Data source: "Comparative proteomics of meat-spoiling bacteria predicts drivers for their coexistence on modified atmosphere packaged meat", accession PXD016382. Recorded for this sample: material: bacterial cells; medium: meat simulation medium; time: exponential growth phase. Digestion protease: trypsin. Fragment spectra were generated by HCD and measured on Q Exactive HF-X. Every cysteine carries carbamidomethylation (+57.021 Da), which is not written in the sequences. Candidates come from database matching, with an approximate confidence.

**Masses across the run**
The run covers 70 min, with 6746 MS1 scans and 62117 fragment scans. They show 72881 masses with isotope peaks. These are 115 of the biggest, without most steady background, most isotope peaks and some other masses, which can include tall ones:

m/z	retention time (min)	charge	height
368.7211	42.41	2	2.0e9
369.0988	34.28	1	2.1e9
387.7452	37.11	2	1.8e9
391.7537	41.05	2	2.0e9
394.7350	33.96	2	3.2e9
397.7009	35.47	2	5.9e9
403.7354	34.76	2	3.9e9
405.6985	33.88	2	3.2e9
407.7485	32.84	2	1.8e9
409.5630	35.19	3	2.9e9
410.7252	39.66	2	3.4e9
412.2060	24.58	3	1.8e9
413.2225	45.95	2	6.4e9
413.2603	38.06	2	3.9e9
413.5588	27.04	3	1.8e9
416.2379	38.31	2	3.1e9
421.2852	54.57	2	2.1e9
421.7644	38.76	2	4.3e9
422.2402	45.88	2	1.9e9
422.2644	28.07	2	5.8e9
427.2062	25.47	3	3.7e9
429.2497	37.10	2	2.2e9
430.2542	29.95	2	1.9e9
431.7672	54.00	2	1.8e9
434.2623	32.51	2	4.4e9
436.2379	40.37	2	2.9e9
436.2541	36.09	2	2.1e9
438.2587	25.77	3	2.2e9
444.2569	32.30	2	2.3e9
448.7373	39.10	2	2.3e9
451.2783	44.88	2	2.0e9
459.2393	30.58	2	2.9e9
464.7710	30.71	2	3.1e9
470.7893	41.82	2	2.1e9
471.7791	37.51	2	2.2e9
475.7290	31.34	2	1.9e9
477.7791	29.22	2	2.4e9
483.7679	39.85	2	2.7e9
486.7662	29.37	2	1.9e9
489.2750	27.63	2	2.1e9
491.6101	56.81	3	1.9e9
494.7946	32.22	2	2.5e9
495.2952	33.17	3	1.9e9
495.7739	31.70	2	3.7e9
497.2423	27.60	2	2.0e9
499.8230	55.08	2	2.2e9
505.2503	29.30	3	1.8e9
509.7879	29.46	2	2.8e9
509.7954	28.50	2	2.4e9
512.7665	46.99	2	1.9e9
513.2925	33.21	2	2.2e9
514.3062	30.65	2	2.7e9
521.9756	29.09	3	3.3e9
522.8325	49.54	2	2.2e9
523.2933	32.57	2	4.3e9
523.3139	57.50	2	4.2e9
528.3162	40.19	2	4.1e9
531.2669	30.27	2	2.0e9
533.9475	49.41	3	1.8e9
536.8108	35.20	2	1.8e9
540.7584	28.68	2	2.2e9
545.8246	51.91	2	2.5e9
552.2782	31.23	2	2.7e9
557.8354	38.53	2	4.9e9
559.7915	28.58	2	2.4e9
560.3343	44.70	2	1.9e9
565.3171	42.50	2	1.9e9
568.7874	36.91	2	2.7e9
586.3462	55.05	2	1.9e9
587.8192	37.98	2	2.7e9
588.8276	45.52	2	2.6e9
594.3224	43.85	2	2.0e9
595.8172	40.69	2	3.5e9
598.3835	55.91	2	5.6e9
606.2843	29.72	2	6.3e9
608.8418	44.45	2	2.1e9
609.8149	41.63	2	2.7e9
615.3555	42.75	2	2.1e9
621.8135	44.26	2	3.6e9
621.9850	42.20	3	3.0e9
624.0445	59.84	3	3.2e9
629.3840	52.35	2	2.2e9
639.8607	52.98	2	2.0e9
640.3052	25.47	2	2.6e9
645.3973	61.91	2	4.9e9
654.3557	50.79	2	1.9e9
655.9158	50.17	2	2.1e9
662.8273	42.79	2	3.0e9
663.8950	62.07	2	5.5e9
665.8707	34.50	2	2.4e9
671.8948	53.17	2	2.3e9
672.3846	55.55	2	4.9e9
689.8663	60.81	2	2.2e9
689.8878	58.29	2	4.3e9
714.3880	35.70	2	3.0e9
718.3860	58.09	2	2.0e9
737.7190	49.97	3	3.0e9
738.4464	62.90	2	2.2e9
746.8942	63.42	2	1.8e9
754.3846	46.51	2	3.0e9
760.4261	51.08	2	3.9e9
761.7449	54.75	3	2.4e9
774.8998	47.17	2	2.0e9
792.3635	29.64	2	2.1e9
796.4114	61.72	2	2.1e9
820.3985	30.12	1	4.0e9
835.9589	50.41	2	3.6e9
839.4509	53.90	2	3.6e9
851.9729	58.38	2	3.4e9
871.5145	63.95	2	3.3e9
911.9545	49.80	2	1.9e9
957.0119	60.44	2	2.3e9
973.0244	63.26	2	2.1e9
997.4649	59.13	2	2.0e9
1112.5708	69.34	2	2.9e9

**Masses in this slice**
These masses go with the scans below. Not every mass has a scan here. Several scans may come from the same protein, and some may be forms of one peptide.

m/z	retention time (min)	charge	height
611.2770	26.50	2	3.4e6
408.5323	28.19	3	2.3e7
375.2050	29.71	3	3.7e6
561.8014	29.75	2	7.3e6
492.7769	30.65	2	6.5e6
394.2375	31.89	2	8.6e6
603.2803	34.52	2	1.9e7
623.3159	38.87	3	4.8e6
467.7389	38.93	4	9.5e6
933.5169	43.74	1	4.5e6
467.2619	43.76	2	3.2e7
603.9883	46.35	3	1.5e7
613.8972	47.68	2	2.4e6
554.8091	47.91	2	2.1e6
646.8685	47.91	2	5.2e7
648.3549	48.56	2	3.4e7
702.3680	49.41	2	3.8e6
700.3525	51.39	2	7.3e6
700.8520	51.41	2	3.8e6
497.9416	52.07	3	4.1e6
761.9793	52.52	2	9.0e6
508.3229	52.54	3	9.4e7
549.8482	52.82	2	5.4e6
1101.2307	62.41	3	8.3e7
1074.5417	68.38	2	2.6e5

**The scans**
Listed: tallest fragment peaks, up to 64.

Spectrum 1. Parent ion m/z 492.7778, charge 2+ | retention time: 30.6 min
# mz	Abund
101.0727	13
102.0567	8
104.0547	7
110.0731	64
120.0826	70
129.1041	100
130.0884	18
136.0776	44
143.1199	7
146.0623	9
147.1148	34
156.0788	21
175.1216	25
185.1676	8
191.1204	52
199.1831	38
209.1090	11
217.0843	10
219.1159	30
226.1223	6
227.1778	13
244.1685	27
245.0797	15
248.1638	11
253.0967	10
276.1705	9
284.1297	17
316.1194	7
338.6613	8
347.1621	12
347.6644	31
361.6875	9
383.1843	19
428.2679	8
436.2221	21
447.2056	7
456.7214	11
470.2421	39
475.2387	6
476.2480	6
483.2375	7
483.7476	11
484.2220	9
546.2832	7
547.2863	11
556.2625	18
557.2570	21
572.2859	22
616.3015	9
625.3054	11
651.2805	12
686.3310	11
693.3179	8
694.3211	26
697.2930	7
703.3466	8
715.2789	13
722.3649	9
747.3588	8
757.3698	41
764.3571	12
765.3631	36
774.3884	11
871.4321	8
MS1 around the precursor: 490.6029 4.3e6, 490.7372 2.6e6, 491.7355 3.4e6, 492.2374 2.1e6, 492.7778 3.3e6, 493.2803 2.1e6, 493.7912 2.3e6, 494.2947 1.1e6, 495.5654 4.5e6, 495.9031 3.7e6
Hits: unassigned

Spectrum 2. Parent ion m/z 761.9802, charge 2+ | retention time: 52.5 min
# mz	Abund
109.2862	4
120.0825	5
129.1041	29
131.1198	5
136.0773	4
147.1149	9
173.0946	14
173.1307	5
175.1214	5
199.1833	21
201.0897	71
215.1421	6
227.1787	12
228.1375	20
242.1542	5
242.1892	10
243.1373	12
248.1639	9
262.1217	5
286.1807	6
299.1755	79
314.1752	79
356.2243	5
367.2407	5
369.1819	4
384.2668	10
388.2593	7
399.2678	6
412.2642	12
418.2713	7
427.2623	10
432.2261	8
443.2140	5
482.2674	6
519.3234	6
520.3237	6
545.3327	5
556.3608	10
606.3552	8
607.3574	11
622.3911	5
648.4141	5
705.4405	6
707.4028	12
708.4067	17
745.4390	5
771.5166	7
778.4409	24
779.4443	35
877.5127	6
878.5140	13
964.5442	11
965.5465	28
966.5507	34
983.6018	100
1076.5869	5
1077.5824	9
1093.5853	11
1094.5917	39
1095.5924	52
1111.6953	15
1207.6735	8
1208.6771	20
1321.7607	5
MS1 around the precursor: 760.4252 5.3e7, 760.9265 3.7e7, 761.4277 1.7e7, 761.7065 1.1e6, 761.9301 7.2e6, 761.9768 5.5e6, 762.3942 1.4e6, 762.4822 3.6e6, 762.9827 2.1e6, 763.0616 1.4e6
Hits:
1. INALKPDLIIISGR (confident)
Interpreted peaks: y1 at 175.1214 | y7 at 771.5166 | y9 at 983.6018 | y10 at 1111.6953 | y12^2+ at 648.4141 | y13^2+ at 705.4405 | b2 at 228.1375 | b3 at 299.1755 | b4 at 412.2642 | a4 at 384.2668
Probably co-isolated: AELIESVATSTGLTK [z=2] - y1 at 147.1149 | b2 at 201.0897 | y2 at 248.1639 | b3 at 314.1752 | y4 at 418.2713 | b4 at 427.2623 | y5 at 519.3234 | y6 at 606.3552 | y7 at 707.4028 | y8 at 778.4409 | y9 at 877.5127 | y10 at 964.5442 | y11 at 1093.5853

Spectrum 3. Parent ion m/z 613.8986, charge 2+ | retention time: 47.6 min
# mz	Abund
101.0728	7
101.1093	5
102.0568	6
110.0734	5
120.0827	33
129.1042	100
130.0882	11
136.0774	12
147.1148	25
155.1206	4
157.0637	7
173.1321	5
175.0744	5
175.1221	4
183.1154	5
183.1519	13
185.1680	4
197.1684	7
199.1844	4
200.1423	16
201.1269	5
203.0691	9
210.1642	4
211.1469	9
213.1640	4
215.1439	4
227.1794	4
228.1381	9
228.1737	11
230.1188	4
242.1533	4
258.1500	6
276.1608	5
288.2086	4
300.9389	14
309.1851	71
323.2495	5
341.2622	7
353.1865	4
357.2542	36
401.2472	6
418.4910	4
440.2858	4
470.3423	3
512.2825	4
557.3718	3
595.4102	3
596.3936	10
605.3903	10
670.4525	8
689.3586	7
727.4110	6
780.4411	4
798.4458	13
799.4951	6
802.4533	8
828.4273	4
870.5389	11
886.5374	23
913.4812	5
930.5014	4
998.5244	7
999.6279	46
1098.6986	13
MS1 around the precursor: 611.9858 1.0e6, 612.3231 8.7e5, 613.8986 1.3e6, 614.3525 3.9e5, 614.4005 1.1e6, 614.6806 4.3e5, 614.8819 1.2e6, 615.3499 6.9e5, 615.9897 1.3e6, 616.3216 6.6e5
Hits:
1. KVISEISLPIK (confident)
Interpreted peaks: y1 at 147.1148 | y3 at 357.2542 | y4 at 470.3423 | y5 at 557.3718 | y6 at 670.4525 | y7 at 799.4951 | y8 at 886.5374 | y9 at 999.6279 | y10 at 1098.6986 | b2 at 228.1737 | b3 at 341.2622 | b8 at 870.5389 | y1-18 at 129.1042 | y1-17 at 130.0882 | b2-18 at 210.1642 | b2-17 at 211.1469 | b3-18 at 323.2495 | a1 at 101.1093 | precursor-17^2+ at 605.3903 | imm(E) at 102.0568

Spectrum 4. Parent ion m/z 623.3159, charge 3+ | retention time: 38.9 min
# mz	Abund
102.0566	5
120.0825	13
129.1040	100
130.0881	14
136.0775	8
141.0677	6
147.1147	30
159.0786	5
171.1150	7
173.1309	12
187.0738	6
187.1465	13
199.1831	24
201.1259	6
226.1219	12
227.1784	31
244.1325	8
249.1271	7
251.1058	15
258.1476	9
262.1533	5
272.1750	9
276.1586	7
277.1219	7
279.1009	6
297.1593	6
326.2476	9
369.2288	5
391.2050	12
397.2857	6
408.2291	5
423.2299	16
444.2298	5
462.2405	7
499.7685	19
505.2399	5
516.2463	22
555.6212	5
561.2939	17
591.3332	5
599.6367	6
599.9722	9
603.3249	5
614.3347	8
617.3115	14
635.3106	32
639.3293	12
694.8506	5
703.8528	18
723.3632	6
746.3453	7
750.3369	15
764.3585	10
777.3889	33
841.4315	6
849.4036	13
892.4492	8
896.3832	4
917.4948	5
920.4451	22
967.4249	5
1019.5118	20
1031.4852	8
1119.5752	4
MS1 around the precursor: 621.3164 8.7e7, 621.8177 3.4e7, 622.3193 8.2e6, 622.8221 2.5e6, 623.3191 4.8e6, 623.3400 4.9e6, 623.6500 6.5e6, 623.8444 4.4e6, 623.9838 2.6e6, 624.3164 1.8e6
Hits:
1. ADKFESAGGIKEPDFEK (possible)
2. ADKFESAGGLKEPDFEK (possible)
Interpreted peaks (top candidate): y1 at 147.1147 | y2 at 276.1586 | y3 at 423.2299 | y5 at 635.3106 | y6 at 764.3585 | y7 at 892.4492 | y10 at 1119.5752 | y12^2+ at 639.3293 | y13^2+ at 703.8528 | y14^2+ at 777.3889 | y15^2+ at 841.4315 | y15^3+ at 561.2939 | y16^3+ at 599.6367 | b2 at 187.0738 | b4 at 462.2405 | b12^2+ at 617.3115 | b14^2+ at 723.3632 | y1-18 at 129.1040 | y1-17 at 130.0881 | y2-18 at 258.1476 | y6-18 at 746.3453 | y13-18^2+ at 694.8506 | b3-18 at 297.1593 | b4-18 at 444.2298 | a2 at 159.0786 | int DKF at 391.2050 | imm(E) at 102.0566 | imm(F) at 120.0825 | y16^3+ isotope at 599.9722

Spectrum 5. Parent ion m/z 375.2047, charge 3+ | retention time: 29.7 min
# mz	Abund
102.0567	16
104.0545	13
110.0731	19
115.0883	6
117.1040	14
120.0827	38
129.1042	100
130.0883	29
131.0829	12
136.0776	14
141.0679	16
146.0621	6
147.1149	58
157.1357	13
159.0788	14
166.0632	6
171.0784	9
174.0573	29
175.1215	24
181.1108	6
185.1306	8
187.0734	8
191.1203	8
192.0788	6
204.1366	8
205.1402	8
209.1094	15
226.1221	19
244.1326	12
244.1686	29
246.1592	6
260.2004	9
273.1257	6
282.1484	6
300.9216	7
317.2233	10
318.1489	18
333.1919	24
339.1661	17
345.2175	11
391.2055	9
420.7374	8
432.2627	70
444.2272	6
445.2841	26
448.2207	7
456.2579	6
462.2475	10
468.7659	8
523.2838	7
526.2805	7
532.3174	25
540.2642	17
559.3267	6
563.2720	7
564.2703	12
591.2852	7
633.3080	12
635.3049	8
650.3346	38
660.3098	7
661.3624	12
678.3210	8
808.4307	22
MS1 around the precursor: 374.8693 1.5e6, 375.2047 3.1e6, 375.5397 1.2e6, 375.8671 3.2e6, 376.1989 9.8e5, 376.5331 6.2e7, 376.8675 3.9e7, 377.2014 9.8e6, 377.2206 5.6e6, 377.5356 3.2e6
Hits:
1. ADKFESAGGLK at M+1 (likely)
2. ADKFESAGGIK at M+1 (unlikely)
Interpreted peaks (top candidate): y1 at 147.1149 | y2 at 260.2004 | y3 at 317.2233 | y5 at 445.2841 | y6 at 532.3174 | y7 at 661.3624 | y8 at 808.4307 | y9^2+ at 468.7659 | y10^2+ at 526.2805 | b2 at 187.0734 | b4 at 462.2475 | b5 at 591.2852 | b6 at 678.3210 | y1-18 at 129.1042 | y1-17 at 130.0883 | b4-18 at 444.2272 | b6-18 at 660.3098 | a2 at 159.0788 | int SAGG at 273.1257 | int DKF at 391.2055 | imm(E) at 102.0567 | imm(F) at 120.0827

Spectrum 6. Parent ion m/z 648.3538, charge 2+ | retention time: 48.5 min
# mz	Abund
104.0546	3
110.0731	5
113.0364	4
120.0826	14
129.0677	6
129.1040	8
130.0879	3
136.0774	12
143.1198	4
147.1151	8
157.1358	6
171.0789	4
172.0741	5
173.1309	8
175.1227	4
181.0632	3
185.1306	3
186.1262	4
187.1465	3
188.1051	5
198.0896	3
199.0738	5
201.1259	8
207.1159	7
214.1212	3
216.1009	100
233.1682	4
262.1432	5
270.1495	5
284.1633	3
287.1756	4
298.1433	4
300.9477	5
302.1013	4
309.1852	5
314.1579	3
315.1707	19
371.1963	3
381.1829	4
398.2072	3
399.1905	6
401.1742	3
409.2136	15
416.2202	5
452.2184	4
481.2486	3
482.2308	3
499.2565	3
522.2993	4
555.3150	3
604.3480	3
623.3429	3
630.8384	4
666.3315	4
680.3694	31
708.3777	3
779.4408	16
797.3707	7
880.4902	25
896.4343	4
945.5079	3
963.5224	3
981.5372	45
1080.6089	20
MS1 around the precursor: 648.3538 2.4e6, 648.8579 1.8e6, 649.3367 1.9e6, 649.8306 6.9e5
Hits:
1. TNVTTVGTIFDK (confident)
Interpreted peaks: y1 at 147.1151 | y2 at 262.1432 | y3 at 409.2136 | y4 at 522.2993 | y5 at 623.3429 | y6 at 680.3694 | y7 at 779.4408 | y8 at 880.4902 | y9 at 981.5372 | y10 at 1080.6089 | b2 at 216.1009 | b3 at 315.1707 | b4 at 416.2202 | y1-18 at 129.1040 | y1-17 at 130.0879 | y9-18 at 963.5224 | b2-18 at 198.0896 | b2-17 at 199.0738 | b3-17 at 298.1433 | b4-18 at 398.2072 | b4-17 at 399.1905 | b5-18 at 499.2565 | a2 at 188.1051 | a3 at 287.1756 | int VT-28 at 173.1309 | int NV-28 at 186.1262 | int VT at 201.1259 | int NV at 214.1212 | imm(F) at 120.0826

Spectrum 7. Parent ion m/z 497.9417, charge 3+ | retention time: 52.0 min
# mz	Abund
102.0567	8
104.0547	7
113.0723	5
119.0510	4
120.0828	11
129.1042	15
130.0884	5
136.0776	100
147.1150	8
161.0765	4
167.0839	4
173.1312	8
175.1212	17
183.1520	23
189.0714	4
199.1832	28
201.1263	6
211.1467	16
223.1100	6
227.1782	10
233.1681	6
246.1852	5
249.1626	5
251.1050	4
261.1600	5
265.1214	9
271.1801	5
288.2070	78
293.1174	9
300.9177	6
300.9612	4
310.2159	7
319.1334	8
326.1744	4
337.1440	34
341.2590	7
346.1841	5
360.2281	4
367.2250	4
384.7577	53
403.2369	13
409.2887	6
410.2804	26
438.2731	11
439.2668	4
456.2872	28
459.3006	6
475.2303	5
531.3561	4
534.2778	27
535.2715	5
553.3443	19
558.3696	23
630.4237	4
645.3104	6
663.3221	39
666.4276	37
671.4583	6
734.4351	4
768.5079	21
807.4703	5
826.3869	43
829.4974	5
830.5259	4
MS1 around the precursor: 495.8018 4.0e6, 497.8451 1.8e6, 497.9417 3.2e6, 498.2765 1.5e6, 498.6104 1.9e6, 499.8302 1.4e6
Hits:
1. KVLDPLYEMDIR (confident)
Interpreted peaks: y1 at 175.1212 | y2 at 288.2070 | y3 at 403.2369 | y4 at 534.2778 | y5 at 663.3221 | y6 at 826.3869 | b3 at 341.2590 | b4 at 456.2872 | b5 at 553.3443 | b6 at 666.4276 | b7 at 829.4974 | y2-17 at 271.1801 | y5-18 at 645.3104 | b2-17 at 211.1467 | b4-18 at 438.2731 | int YE-28 at 265.1214 | int YE at 293.1174 | int LDP at 326.1744 | imm(E) at 102.0567 | imm(M) at 104.0547 | imm(Y) at 136.0776

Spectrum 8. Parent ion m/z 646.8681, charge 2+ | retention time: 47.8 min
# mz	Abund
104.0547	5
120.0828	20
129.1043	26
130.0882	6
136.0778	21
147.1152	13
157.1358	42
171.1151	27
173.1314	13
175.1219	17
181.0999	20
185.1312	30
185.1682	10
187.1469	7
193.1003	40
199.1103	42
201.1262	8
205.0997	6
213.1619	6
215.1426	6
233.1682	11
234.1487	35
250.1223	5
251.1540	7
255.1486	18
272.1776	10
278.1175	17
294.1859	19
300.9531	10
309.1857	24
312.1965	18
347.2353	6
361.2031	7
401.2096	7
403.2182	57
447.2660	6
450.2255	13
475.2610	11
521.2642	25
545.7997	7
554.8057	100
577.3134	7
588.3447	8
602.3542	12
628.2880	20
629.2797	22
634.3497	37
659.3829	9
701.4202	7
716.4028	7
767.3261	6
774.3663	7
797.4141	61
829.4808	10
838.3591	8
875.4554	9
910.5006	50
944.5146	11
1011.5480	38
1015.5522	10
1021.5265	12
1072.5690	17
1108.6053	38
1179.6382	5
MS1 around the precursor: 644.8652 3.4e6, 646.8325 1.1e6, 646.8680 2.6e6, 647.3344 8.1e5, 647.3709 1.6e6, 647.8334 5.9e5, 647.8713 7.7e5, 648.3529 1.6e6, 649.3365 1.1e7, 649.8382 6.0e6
Hits:
1. IAPTLYLATDSK (confident)
Interpreted peaks: y1 at 147.1152 | y2 at 234.1487 | y4 at 450.2255 | y5 at 521.2642 | y6 at 634.3497 | y7 at 797.4141 | y8 at 910.5006 | y9 at 1011.5480 | y10 at 1108.6053 | y10^2+ at 554.8057 | y11 at 1179.6382 | b2 at 185.1312 | b6 at 659.3829 | y1-18 at 129.1043 | y1-17 at 130.0882 | y10-18^2+ at 545.7997 | a2 at 157.1358 | int PT-28 at 171.1151 | int PT-18 at 181.0999 | int TL-28 at 187.1469 | int PT at 199.1103 | int TL at 215.1426 | int PTL-18 at 294.1859 | int PTL at 312.1965 | int LATD at 401.2096 | int PTLY at 475.2610 | int PTLYL at 588.3447 | imm(Y) at 136.0778

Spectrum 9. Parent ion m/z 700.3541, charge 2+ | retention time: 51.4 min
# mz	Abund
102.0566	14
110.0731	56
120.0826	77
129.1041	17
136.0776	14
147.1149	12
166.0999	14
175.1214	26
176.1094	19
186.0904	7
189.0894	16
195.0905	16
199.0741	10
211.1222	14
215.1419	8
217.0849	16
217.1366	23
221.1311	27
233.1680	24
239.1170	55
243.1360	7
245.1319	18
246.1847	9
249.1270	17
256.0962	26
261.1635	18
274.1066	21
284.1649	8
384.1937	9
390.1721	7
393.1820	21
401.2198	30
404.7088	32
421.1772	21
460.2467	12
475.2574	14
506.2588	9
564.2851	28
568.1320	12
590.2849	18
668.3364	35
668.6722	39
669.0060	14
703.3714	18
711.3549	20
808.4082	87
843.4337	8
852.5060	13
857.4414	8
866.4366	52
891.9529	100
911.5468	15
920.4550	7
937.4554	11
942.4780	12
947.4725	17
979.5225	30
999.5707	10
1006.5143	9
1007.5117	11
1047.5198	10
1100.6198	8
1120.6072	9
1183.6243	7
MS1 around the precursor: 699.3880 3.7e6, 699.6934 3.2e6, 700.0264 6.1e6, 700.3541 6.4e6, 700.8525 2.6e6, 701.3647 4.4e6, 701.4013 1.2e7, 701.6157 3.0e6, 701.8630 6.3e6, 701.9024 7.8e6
Hits:
1. DTGFIYIDGGDVK (confident)
Interpreted peaks: y1 at 147.1149 | y2 at 246.1847 | y5 at 475.2574 | y6 at 590.2849 | y7 at 703.3714 | y8 at 866.4366 | y9 at 979.5225 | y11 at 1183.6243 | b2 at 217.0849 | b3 at 274.1066 | b4 at 421.1772 | y1-18 at 129.1041 | b2-18 at 199.0741 | b3-18 at 256.0962 | a2 at 189.0894 | a4 at 393.1820 | imm(F) at 120.0826 | imm(Y) at 136.0776

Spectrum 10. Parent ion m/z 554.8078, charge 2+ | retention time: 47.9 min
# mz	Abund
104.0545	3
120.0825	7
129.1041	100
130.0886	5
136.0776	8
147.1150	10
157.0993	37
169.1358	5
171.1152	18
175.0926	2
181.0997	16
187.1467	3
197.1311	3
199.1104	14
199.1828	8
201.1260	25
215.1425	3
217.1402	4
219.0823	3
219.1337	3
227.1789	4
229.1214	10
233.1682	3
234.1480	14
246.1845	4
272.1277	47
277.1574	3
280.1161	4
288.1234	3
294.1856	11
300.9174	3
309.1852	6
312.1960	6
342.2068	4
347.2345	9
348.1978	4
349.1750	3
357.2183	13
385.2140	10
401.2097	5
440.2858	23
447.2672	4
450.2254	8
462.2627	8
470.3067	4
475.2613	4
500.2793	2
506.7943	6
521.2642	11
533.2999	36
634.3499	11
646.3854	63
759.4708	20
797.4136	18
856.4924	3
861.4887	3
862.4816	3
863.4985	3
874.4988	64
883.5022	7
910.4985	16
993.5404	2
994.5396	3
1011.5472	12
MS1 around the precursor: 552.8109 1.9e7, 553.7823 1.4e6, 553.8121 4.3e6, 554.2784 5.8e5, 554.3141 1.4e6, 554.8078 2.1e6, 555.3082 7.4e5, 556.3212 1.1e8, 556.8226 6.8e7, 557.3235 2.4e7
Against scan 8, this peptide measures about 184.12 Da lighter. The two peak together, so the shorter may have broken off the longer in the ion source. The peaks in common include that scan's y1, y2, y4, y5, y6, y7, y8 and y9. Shifted by that mass: scan 8's b6 to 475.2613 (b4 here).
Hits:
1. PTLYLATDSK (confident)
Interpreted peaks: y1 at 147.1150 | y2 at 234.1480 | y3 at 349.1750 | y4 at 450.2254 | y5 at 521.2642 | y6 at 634.3499 | y7 at 797.4136 | y8 at 910.4985 | y9 at 1011.5472 | b2 at 199.1104 | b3 at 312.1960 | b4 at 475.2613 | y1-18 at 129.1041 | y1-17 at 130.0886 | y9-18 at 993.5404 | b2-18 at 181.0997 | b3-18 at 294.1856 | a2 at 171.1152 | a4 at 447.2672 | int ATD at 288.1234 | int YLA at 348.1978 | int LATD at 401.2097 | imm(Y) at 136.0776

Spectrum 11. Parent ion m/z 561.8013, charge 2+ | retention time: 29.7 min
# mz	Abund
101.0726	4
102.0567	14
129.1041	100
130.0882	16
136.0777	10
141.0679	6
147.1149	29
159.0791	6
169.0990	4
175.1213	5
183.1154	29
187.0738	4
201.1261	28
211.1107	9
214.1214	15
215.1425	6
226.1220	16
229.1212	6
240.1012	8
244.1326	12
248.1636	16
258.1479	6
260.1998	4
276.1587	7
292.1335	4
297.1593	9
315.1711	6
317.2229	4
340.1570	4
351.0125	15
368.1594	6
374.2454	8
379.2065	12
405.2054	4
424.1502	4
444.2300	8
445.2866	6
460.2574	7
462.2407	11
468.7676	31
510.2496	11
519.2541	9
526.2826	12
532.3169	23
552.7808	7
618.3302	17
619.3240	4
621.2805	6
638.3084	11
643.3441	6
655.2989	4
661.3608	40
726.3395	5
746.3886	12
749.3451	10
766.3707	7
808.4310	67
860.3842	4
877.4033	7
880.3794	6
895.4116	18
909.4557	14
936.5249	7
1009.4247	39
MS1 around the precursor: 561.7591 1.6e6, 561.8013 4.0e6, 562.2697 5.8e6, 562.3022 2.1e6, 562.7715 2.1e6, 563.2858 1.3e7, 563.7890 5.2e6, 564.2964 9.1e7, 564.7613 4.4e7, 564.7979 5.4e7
Hits:
1. ADKFESAGGIK (possible)
2. ADKFESAGGLK (possible)
Interpreted peaks (top candidate): y1 at 147.1149 | y2 at 260.1998 | y3 at 317.2229 | y4 at 374.2454 | y5 at 445.2866 | y6 at 532.3169 | y7 at 661.3608 | y8 at 808.4310 | y9 at 936.5249 | y9^2+ at 468.7676 | y10^2+ at 526.2826 | b2 at 187.0738 | b3 at 315.1711 | b4 at 462.2407 | y1-18 at 129.1041 | y1-17 at 130.0882 | y6-17^2+ at 258.1479 | y7-18 at 643.3441 | y9-17^2+ at 460.2574 | b3-18 at 297.1593 | b4-18 at 444.2300 | a2 at 159.0791 | imm(E) at 102.0567
Probably co-isolated: EVEQQMMTK [z=2] - b2 at 229.1212 | y2 at 248.1636 | y3 at 379.2065 | y4 at 510.2496 | y5 at 638.3084 | y6 at 766.3707 | y7 at 895.4116

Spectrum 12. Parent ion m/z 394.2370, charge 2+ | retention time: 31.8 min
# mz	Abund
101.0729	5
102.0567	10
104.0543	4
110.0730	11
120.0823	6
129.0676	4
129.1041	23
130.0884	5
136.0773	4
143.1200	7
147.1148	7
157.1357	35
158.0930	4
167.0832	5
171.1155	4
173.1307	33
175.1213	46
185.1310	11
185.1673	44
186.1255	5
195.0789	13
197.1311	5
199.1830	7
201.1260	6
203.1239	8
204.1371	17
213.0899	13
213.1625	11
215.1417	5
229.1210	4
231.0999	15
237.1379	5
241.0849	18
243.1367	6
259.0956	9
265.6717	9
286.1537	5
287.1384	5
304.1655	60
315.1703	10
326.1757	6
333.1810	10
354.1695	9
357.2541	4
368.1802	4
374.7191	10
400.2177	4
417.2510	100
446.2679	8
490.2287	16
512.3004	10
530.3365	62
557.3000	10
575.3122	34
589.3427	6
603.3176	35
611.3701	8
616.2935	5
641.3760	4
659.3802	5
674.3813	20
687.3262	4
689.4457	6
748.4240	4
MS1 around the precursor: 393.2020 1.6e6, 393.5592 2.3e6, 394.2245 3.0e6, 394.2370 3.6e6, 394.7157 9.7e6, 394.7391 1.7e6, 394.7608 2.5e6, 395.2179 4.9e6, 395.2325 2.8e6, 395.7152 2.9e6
Hits:
1. IVEIEGK (confident)
Interpreted peaks: y1 at 147.1148 | y2 at 204.1371 | y3 at 333.1810 | y4 at 446.2679 | y5 at 575.3122 | y6 at 674.3813 | b2 at 213.1625 | y1-18 at 129.1041 | y1-17 at 130.0884 | y2-18 at 186.1255 | y3-18 at 315.1703 | y5-18 at 557.3000 | a2 at 185.1673 | imm(E) at 102.0567

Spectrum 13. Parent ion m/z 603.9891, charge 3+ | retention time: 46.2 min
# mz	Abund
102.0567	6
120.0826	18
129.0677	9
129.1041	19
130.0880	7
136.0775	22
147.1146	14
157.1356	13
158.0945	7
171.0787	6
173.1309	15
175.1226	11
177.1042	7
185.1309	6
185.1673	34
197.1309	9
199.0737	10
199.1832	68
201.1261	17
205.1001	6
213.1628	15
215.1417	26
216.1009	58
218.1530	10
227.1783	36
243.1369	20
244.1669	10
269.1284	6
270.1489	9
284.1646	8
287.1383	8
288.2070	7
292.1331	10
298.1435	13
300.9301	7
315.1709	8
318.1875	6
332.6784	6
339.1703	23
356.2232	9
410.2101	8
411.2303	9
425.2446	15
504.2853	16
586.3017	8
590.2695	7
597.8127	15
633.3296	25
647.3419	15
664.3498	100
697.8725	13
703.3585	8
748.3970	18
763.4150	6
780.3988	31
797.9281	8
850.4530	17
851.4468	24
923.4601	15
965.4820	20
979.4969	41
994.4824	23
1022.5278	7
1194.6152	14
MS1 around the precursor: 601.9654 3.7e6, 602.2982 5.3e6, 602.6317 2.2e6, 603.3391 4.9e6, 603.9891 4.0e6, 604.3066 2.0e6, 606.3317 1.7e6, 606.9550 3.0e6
Against scan 6, this peptide measures about 514.25 Da heavier. Shared peaks include scan 6's b2, b3 and y1. Moved by the same mass: scan 6's y3 to 923.4601 (y8 here), y6 to 1194.6152 (y11 here).
Hits:
1. TNVTTVGTIFDKADEAK (confident)
Interpreted peaks: y1 at 147.1146 | y2 at 218.1530 | y8 at 923.4601 | y11 at 1194.6152 | y11^2+ at 597.8127 | y12^2+ at 647.3419 | y13^2+ at 697.8725 | y14^2+ at 748.3970 | y15^2+ at 797.9281 | b2 at 216.1009 | b3 at 315.1709 | y1-18 at 129.1041 | y1-17 at 130.0880 | y2-17 at 201.1261 | b2-17 at 199.0737 | b3-17 at 298.1435 | imm(E) at 102.0567 | imm(F) at 120.0826
Probably co-isolated: ELNAFESEIR [z=2] - y1 at 175.1226 | b2 at 243.1369 | y2 at 288.2070 | y4 at 504.2853 | y5 at 633.3296 | y6 at 780.3988 | y8 at 965.4820

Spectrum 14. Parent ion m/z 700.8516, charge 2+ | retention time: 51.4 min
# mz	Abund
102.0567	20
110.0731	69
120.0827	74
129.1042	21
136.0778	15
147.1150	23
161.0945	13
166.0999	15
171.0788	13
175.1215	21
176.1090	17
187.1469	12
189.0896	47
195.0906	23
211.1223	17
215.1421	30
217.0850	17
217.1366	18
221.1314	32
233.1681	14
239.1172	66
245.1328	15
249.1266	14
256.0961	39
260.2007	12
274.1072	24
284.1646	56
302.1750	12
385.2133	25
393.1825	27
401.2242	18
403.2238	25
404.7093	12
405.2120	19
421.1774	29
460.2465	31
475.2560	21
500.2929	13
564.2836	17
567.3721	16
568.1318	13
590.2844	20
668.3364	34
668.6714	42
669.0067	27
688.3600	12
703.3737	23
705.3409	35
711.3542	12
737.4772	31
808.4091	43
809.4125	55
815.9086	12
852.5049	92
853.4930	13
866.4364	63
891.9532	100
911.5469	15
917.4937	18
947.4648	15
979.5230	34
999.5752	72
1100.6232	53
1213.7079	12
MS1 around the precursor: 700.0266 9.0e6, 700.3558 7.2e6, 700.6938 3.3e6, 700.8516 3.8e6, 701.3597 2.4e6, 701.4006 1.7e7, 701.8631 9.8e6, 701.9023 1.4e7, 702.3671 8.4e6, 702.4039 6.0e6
Hits:
1. DTGFIYIDGGDVK at M+1 (confident)
Interpreted peaks: y1 at 147.1150 | y5 at 475.2560 | y6 at 590.2844 | y7 at 703.3737 | y8 at 866.4364 | y9 at 979.5230 | b2 at 217.0850 | b3 at 274.1072 | b4 at 421.1774 | y1-18 at 129.1042 | b3-18 at 256.0961 | a2 at 189.0896 | a4 at 393.1825 | imm(F) at 120.0827 | imm(Y) at 136.0778

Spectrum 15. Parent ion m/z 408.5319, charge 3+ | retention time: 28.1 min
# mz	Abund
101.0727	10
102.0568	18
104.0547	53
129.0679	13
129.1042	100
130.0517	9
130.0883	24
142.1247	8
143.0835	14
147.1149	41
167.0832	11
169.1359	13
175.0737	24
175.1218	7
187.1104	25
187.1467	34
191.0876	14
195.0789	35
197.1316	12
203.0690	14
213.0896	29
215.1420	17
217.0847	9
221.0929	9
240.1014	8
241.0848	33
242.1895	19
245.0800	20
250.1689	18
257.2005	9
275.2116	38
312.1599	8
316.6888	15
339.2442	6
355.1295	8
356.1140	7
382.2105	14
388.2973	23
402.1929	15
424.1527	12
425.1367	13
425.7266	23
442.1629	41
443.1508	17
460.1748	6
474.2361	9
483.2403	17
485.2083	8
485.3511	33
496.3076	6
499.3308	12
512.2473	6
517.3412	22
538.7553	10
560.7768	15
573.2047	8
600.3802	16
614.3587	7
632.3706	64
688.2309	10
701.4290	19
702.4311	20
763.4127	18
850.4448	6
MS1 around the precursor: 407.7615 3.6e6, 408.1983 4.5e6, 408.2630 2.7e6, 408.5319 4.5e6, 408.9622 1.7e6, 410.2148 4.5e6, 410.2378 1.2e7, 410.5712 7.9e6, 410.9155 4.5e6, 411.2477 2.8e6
Hits:
1. QEDSMDELKK at M+1 (confident)
Interpreted peaks: y1 at 147.1149 | y2 at 275.2116 | y3 at 388.2973 | y4 at 517.3412 | y5 at 632.3706 | y5^2+ at 316.6888 | y6 at 763.4127 | y6^2+ at 382.2105 | y7 at 850.4448 | y7^2+ at 425.7266 | y8^2+ at 483.2403 | b4 at 460.1748 | y1-18 at 129.1042 | y1-17 at 130.0883 | y2-18 at 257.2005 | y4-18 at 499.3308 | y4-18^2+ at 250.1689 | y5-18 at 614.3587 | y8-18^2+ at 474.2361 | y9-18^2+ at 538.7553 | b2-18 at 240.1014 | b2-17 at 241.0848 | b3-18 at 355.1295 | b3-17 at 356.1140 | b4-18 at 442.1629 | b4-17 at 443.1508 | b5-18 at 573.2047 | b6-18 at 688.2309 | a1 at 101.0727 | precursor-18^3+ at 402.1929 | int DS-28 at 175.0737 | int DS at 203.0690 | int ED-28 at 217.0847 | int LK at 242.1895 | int ED at 245.0800 | imm(E) at 102.0568 | imm(M) at 104.0547

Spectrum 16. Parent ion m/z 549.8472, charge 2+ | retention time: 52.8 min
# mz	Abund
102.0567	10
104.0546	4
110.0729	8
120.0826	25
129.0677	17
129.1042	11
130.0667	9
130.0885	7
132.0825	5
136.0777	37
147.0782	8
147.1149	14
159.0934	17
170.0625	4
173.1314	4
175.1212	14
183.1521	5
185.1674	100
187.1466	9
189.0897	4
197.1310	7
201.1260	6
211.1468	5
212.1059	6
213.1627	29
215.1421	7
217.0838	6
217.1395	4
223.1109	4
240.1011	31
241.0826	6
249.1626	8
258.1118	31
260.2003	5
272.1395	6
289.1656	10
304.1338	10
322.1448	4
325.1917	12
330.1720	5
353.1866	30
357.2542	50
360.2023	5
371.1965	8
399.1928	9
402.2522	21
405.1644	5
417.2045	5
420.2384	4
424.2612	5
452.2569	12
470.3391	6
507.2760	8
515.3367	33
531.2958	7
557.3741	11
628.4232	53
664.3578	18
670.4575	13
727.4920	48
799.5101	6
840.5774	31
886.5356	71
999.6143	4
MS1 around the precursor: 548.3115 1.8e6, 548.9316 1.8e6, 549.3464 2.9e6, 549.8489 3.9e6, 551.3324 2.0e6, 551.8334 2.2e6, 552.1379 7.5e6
Relative to scan 3, the neutral mass is about 128.10 Da lighter. Shared peaks include that scan's y1, y3, y4, y5, y6, y7, y8 and y9. Moved by the same mass: scan 3's b3 to 213.1627 (b2 here).
Hits:
1. VISEISLPIK (probable)
Interpreted peaks: y1 at 147.1149 | y2 at 260.2003 | y3 at 357.2542 | y4 at 470.3391 | y5 at 557.3741 | y6 at 670.4575 | y7 at 799.5101 | y8 at 886.5356 | y9 at 999.6143 | b2 at 213.1627 | y1-18 at 129.1042 | y1-17 at 130.0885 | a2 at 185.1674 | int ISE at 330.1720 | int SEIS at 417.2045 | imm(E) at 102.0567
Probably co-isolated: EQIVLLLNR [z=2] - y1 at 175.1212 | b2 at 258.1118 | y2 at 289.1656 | b3 at 371.1965 | y3 at 402.2522 | y4 at 515.3367 | y5 at 628.4232 | y6 at 727.4920 | y7 at 840.5774

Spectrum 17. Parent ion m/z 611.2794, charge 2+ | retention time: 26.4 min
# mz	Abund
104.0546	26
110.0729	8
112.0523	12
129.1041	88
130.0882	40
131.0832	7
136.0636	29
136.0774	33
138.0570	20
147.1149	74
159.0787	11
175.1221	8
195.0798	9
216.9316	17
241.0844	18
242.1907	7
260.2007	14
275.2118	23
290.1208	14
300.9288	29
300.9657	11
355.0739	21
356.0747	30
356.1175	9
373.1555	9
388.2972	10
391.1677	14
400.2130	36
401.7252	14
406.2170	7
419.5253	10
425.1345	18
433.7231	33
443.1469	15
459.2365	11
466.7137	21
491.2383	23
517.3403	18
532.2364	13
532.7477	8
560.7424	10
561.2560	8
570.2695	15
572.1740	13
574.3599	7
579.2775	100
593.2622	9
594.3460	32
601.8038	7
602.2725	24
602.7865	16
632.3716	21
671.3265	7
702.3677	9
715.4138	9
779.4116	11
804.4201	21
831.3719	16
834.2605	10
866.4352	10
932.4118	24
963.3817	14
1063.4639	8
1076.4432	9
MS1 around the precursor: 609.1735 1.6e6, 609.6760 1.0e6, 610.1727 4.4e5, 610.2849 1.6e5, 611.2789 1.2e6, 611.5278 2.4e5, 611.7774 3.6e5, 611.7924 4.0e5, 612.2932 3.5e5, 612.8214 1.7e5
Hits:
1. [-17.0265]-QEDSM[+15.9949]DELKK (confident)
Interpreted peaks: y1 at 147.1149 | y2 at 275.2118 | y3 at 388.2972 | y4 at 517.3403 | y5 at 632.3716 | y6 at 779.4116 | y7 at 866.4352 | y7^2+ at 433.7231 | y8^2+ at 491.2383 | b2 at 241.0844 | b3 at 356.1175 | b4 at 443.1469 | b7 at 834.2605 | y1-18 at 129.1041 | y1-17 at 130.0882 | y7-64^2+ at 401.7252 | y8-64^2+ at 459.2365 | b4-18 at 425.1345 | b5-18 at 572.1740 | precursor-64^2+ at 579.2775 | precursor-18^2+ at 602.2725 | imm(M) at 104.0546

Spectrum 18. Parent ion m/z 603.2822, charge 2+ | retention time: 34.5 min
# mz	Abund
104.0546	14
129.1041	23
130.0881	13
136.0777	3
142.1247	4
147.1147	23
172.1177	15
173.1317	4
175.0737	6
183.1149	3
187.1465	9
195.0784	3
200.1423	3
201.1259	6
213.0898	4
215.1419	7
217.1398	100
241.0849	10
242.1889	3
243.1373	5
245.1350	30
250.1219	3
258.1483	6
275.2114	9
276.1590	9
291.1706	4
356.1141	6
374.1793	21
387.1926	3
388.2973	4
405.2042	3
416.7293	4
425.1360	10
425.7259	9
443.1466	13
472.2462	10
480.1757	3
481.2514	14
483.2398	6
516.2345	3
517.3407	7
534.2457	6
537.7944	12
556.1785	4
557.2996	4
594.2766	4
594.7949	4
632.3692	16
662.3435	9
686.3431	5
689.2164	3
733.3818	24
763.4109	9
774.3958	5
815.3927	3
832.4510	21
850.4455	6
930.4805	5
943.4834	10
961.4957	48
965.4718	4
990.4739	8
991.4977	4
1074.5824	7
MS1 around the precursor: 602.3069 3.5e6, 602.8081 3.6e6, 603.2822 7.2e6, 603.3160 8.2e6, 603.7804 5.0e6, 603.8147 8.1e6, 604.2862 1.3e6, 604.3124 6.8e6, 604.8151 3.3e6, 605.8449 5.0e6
Compared with scan 17, the neutral mass is about 15.99 Da lighter. Shared peaks include scan 17's b2, b3, b4, y1, y2, y3, y4 and y5. Moved by the same mass, divided by the ion's charge: that scan's y6 to 763.4109, y7 to 850.4455, y7^2+ to 425.7259, y8^2+ to 483.2398.
Hits:
1. [-17.0265]-QEDSMDELKK (confident)
Interpreted peaks: y1 at 147.1147 | y2 at 275.2114 | y3 at 388.2973 | y4 at 517.3407 | y5 at 632.3692 | y6 at 763.4109 | y7 at 850.4455 | y7^2+ at 425.7259 | y8 at 965.4718 | y8^2+ at 483.2398 | b2 at 241.0849 | b3 at 356.1141 | b4 at 443.1466 | b6 at 689.2164 | y1-18 at 129.1041 | y1-17 at 130.0881 | b4-18 at 425.1360 | b5-18 at 556.1785 | a2 at 213.0898 | precursor-18^2+ at 594.2766 | imm(M) at 104.0546

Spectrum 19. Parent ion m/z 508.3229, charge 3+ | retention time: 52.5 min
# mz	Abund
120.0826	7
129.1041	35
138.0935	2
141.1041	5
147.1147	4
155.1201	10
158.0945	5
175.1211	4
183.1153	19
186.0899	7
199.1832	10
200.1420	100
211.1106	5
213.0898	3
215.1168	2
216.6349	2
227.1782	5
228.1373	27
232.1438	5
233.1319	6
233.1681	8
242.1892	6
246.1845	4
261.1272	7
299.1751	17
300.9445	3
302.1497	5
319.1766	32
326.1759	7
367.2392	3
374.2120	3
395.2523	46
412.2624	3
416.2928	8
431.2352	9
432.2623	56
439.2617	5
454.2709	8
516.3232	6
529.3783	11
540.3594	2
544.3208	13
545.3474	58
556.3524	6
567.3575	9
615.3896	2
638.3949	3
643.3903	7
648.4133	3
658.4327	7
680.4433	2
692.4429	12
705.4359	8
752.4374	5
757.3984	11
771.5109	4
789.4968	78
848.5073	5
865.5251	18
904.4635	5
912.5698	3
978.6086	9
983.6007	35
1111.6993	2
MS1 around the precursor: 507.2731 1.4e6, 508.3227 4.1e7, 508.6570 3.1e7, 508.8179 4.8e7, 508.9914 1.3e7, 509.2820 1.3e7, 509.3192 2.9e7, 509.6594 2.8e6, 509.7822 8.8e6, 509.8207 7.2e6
Same neutral mass as scan 2, in a different charge state and at about the same time. Recurring here: scan 2's b3, b4, y1, y7, y9, y10, y12^2+ and y13^2+.
Hits:
1. INALKPDLIIISGR (confident)
Interpreted peaks: y1 at 175.1211 | y2 at 232.1438 | y3 at 319.1766 | y4 at 432.2623 | y4^2+ at 216.6349 | y5 at 545.3474 | y6 at 658.4327 | y7 at 771.5109 | y9 at 983.6007 | y10 at 1111.6993 | y10^2+ at 556.3524 | y12^2+ at 648.4133 | y13^2+ at 705.4359 | b2 at 228.1373 | b3 at 299.1751 | b4 at 412.2624 | b5 at 540.3594 | b7 at 752.4374 | b8 at 865.5251 | b9 at 978.6086 | y1-17 at 158.0945 | y2-17 at 215.1168 | y3-17 at 302.1497 | b2-17 at 211.1106 | a2 at 200.1420 | int NA at 186.0899 | int LI-28 at 199.1832 | int PD at 213.0898 | int LI at 227.1782 | int LK at 242.1892 | int PDL at 326.1759 | int PDLI at 439.2617 | int LKPD at 454.2709
Probably co-isolated: NLPYIGIVK [z=2] - y1 at 147.1147 | y2 at 246.1845 | y4 at 416.2928 | y5 at 529.3783 | y6 at 692.4429 | y7 at 789.4968

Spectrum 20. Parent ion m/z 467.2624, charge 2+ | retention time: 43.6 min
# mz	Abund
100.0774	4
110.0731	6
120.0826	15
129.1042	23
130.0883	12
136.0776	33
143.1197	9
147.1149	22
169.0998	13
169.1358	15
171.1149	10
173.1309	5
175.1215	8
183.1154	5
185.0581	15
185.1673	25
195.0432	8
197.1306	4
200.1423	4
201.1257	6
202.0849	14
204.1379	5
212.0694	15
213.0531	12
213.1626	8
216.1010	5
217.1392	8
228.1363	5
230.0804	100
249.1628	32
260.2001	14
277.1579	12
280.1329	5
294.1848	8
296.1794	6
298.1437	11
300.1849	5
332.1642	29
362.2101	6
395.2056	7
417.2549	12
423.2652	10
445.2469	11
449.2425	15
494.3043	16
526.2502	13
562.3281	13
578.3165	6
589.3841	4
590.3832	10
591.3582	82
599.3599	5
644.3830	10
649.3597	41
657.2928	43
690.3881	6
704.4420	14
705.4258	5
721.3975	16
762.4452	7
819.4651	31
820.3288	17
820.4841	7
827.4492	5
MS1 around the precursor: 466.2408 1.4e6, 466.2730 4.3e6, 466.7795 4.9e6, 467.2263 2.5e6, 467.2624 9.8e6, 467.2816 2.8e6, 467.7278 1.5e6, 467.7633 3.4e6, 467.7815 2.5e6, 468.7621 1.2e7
Hits:
1. DNLPAYLK (confident)
Interpreted peaks: y1 at 147.1149 | y2 at 260.2001 | y3 at 423.2652 | y4 at 494.3043 | y5 at 591.3582 | y5^2+ at 296.1794 | y6 at 704.4420 | b2 at 230.0804 | y1-18 at 129.1042 | y1-17 at 130.0883 | b2-18 at 212.0694 | b2-17 at 213.0531 | b6-17 at 657.2928 | a2 at 202.0849 | int PA at 169.0998 | int NL-28 at 200.1423 | int NL at 228.1363 | int YL-28 at 249.1628 | int YL at 277.1579 | int PAY at 332.1642 | int LPAY at 445.2469 | imm(Y) at 136.0776
Probably co-isolated: LGISLSGTGK [z=2] - b2 at 171.1149 | y2 at 204.1379 | y4 at 362.2101 | y5 at 449.2425 | y6 at 562.3281 | y7 at 649.3597 | y8 at 762.4452 | y9 at 819.4651

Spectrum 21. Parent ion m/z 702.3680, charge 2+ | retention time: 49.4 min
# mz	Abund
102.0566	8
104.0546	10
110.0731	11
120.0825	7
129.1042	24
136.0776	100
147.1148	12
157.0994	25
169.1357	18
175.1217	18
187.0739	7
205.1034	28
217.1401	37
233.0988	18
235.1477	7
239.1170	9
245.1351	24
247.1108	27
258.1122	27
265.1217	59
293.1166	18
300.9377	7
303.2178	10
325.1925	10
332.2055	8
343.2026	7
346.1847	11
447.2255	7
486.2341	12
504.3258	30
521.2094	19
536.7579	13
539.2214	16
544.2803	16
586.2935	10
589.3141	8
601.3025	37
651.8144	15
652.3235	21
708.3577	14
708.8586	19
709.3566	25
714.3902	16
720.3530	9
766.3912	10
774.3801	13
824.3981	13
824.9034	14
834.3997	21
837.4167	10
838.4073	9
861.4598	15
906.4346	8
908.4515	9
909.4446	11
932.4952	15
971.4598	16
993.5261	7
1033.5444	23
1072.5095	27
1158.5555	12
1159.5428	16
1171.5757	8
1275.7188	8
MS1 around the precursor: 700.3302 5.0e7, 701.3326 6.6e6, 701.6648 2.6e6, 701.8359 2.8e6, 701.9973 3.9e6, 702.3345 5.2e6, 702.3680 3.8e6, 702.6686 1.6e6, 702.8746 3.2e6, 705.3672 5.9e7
Hits:
1. EGAITAFIGPN[+0.9840]GAGK (probable)
Interpreted peaks: y1 at 147.1148 | y5 at 447.2255 | y6 at 544.2803 | y7 at 601.3025 | y8 at 714.3902 | y9 at 861.4598 | y10 at 932.4952 | y11 at 1033.5444 | b2 at 187.0739 | b3 at 258.1122 | y1-18 at 129.1042 | a1 at 102.0566 | imm(F) at 120.0825

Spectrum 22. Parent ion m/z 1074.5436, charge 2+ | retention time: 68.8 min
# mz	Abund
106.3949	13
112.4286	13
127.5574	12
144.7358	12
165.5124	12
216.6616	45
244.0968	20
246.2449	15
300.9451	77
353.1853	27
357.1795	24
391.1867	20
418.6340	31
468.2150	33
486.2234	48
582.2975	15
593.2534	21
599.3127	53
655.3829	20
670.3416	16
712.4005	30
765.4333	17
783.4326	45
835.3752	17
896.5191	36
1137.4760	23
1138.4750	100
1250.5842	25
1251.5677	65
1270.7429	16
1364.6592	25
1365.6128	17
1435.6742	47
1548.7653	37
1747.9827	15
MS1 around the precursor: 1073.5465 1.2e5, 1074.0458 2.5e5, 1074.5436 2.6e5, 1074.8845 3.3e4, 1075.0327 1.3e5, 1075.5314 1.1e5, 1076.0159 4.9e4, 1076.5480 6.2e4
Hits: unknown

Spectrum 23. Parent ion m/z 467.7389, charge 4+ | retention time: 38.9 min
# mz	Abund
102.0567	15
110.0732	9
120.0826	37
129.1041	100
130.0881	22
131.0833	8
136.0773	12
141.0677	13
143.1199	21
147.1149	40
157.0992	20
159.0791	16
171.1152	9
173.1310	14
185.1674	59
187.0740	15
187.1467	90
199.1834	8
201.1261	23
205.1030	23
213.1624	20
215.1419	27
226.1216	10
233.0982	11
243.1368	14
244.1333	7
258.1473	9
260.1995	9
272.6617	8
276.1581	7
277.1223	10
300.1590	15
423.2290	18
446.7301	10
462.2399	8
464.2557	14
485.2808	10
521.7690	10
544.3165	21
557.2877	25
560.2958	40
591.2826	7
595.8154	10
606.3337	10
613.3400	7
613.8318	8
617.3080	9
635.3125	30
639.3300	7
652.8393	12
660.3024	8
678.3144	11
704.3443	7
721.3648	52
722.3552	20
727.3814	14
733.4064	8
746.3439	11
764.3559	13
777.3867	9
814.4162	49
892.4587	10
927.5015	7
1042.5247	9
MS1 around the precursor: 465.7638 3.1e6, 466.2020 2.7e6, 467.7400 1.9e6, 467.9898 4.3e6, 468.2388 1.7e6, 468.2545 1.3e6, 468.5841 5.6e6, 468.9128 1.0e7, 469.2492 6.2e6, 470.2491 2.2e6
Hits:
1. ADKFESAGGIKEPDFEK (possible)
2. ADKFESAGGLKEPDFEK (possible)
Interpreted peaks (top candidate): y1 at 147.1149 | y2 at 276.1581 | y3 at 423.2290 | y5 at 635.3125 | y6 at 764.3559 | y7 at 892.4587 | y7^2+ at 446.7301 | y10^2+ at 560.2958 | y11^2+ at 595.8154 | y12^2+ at 639.3300 | y14^2+ at 777.3867 | b2 at 187.0740 | b4 at 462.2399 | b5 at 591.2826 | b6 at 678.3144 | y1-18 at 129.1041 | y1-17 at 130.0881 | y2-18 at 258.1473 | y6-18 at 746.3439 | b6-18 at 660.3024 | a2 at 159.0791 | imm(E) at 102.0567 | imm(F) at 120.0826

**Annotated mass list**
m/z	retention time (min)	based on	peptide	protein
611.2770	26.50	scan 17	[-17.0265]-QEDSM[+15.9949]DELKK	Iron ABC transporter substrate-binding protein (A0A7Z8CYP6)
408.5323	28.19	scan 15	QEDSMDELKK at M+1	Iron ABC transporter substrate-binding protein (A0A7Z8CYP6)
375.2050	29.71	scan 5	ADKFESAGGLK at M+1 (I or L uncertain)	Iron ABC transporter substrate-binding protein (A0A7Z8CYP6)
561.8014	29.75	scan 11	ADKFESAGGIK (I or L uncertain)	Iron ABC transporter substrate-binding protein (A0A7Z8CYP6)
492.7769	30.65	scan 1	unlabelled	-
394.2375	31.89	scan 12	IVEIEGK	Iron ABC transporter ATP-binding protein (A0A5F0MCS8)
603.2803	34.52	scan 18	[-17.0265]-QEDSMDELKK	Iron ABC transporter substrate-binding protein (A0A7Z8CYP6)
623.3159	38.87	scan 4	ADKFESAGGIKEPDFEK (I or L uncertain)	Iron ABC transporter substrate-binding protein (A0A7Z8CYP6)
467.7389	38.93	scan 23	ADKFESAGGIKEPDFEK (I or L uncertain)	Iron ABC transporter substrate-binding protein (A0A7Z8CYP6)
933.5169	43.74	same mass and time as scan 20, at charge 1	DNLPAYLK	Iron ABC transporter substrate-binding protein (A0A7Z8CYP6)
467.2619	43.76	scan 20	DNLPAYLK	Iron ABC transporter substrate-binding protein (A0A7Z8CYP6)
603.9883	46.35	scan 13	TNVTTVGTIFDKADEAK	Iron ABC transporter substrate-binding protein (A0A7Z8CYP6)
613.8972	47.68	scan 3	KVISEISLPIK	Iron ABC transporter ATP-binding protein (A0A5F0MCS8)
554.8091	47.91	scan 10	PTLYLATDSK	Iron ABC transporter substrate-binding protein (A0A7Z8CYP6)
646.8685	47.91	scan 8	IAPTLYLATDSK	Iron ABC transporter substrate-binding protein (A0A7Z8CYP6)
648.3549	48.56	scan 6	TNVTTVGTIFDK	Iron ABC transporter substrate-binding protein (A0A7Z8CYP6)
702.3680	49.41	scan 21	EGAITAFIGPN[+0.9840]GAGK	Iron ABC transporter ATP-binding protein (A0A5F0MCS8)
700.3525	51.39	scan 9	DTGFIYIDGGDVK	Iron ABC transporter ATP-binding protein (A0A5F0MCS8)
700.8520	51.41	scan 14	DTGFIYIDGGDVK at M+1	Iron ABC transporter ATP-binding protein (A0A5F0MCS8)
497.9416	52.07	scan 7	KVLDPLYEMDIR	Iron ABC transporter ATP-binding protein (A0A5F0MCS8)
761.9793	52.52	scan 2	INALKPDLIIISGR	Iron ABC transporter substrate-binding protein (A0A7Z8CYP6)
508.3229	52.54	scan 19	INALKPDLIIISGR	Iron ABC transporter substrate-binding protein (A0A7Z8CYP6)
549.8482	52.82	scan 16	VISEISLPIK	Iron ABC transporter ATP-binding protein (A0A5F0MCS8)
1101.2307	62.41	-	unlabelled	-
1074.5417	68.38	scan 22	unlabelled	-

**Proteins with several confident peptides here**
- Scans 2, 4, 5, 6, 8, 10, 11, 13, 15, 17, 18, 19, 20 and 23: 10 peptides of Iron ABC transporter substrate-binding protein (CKN69_11955, A0A7Z8CYP6). These scans cover residues 84-91, 95-147 and 155-171 of its 317 residues.
- Scans 3, 7, 9, 12, 14, 16 and 21: 6 peptides of Iron ABC transporter ATP-binding protein (CKN69_11960, A0A5F0MCS8). These scans cover residues 14-39, 53-65 and 226-244 of its 252 residues.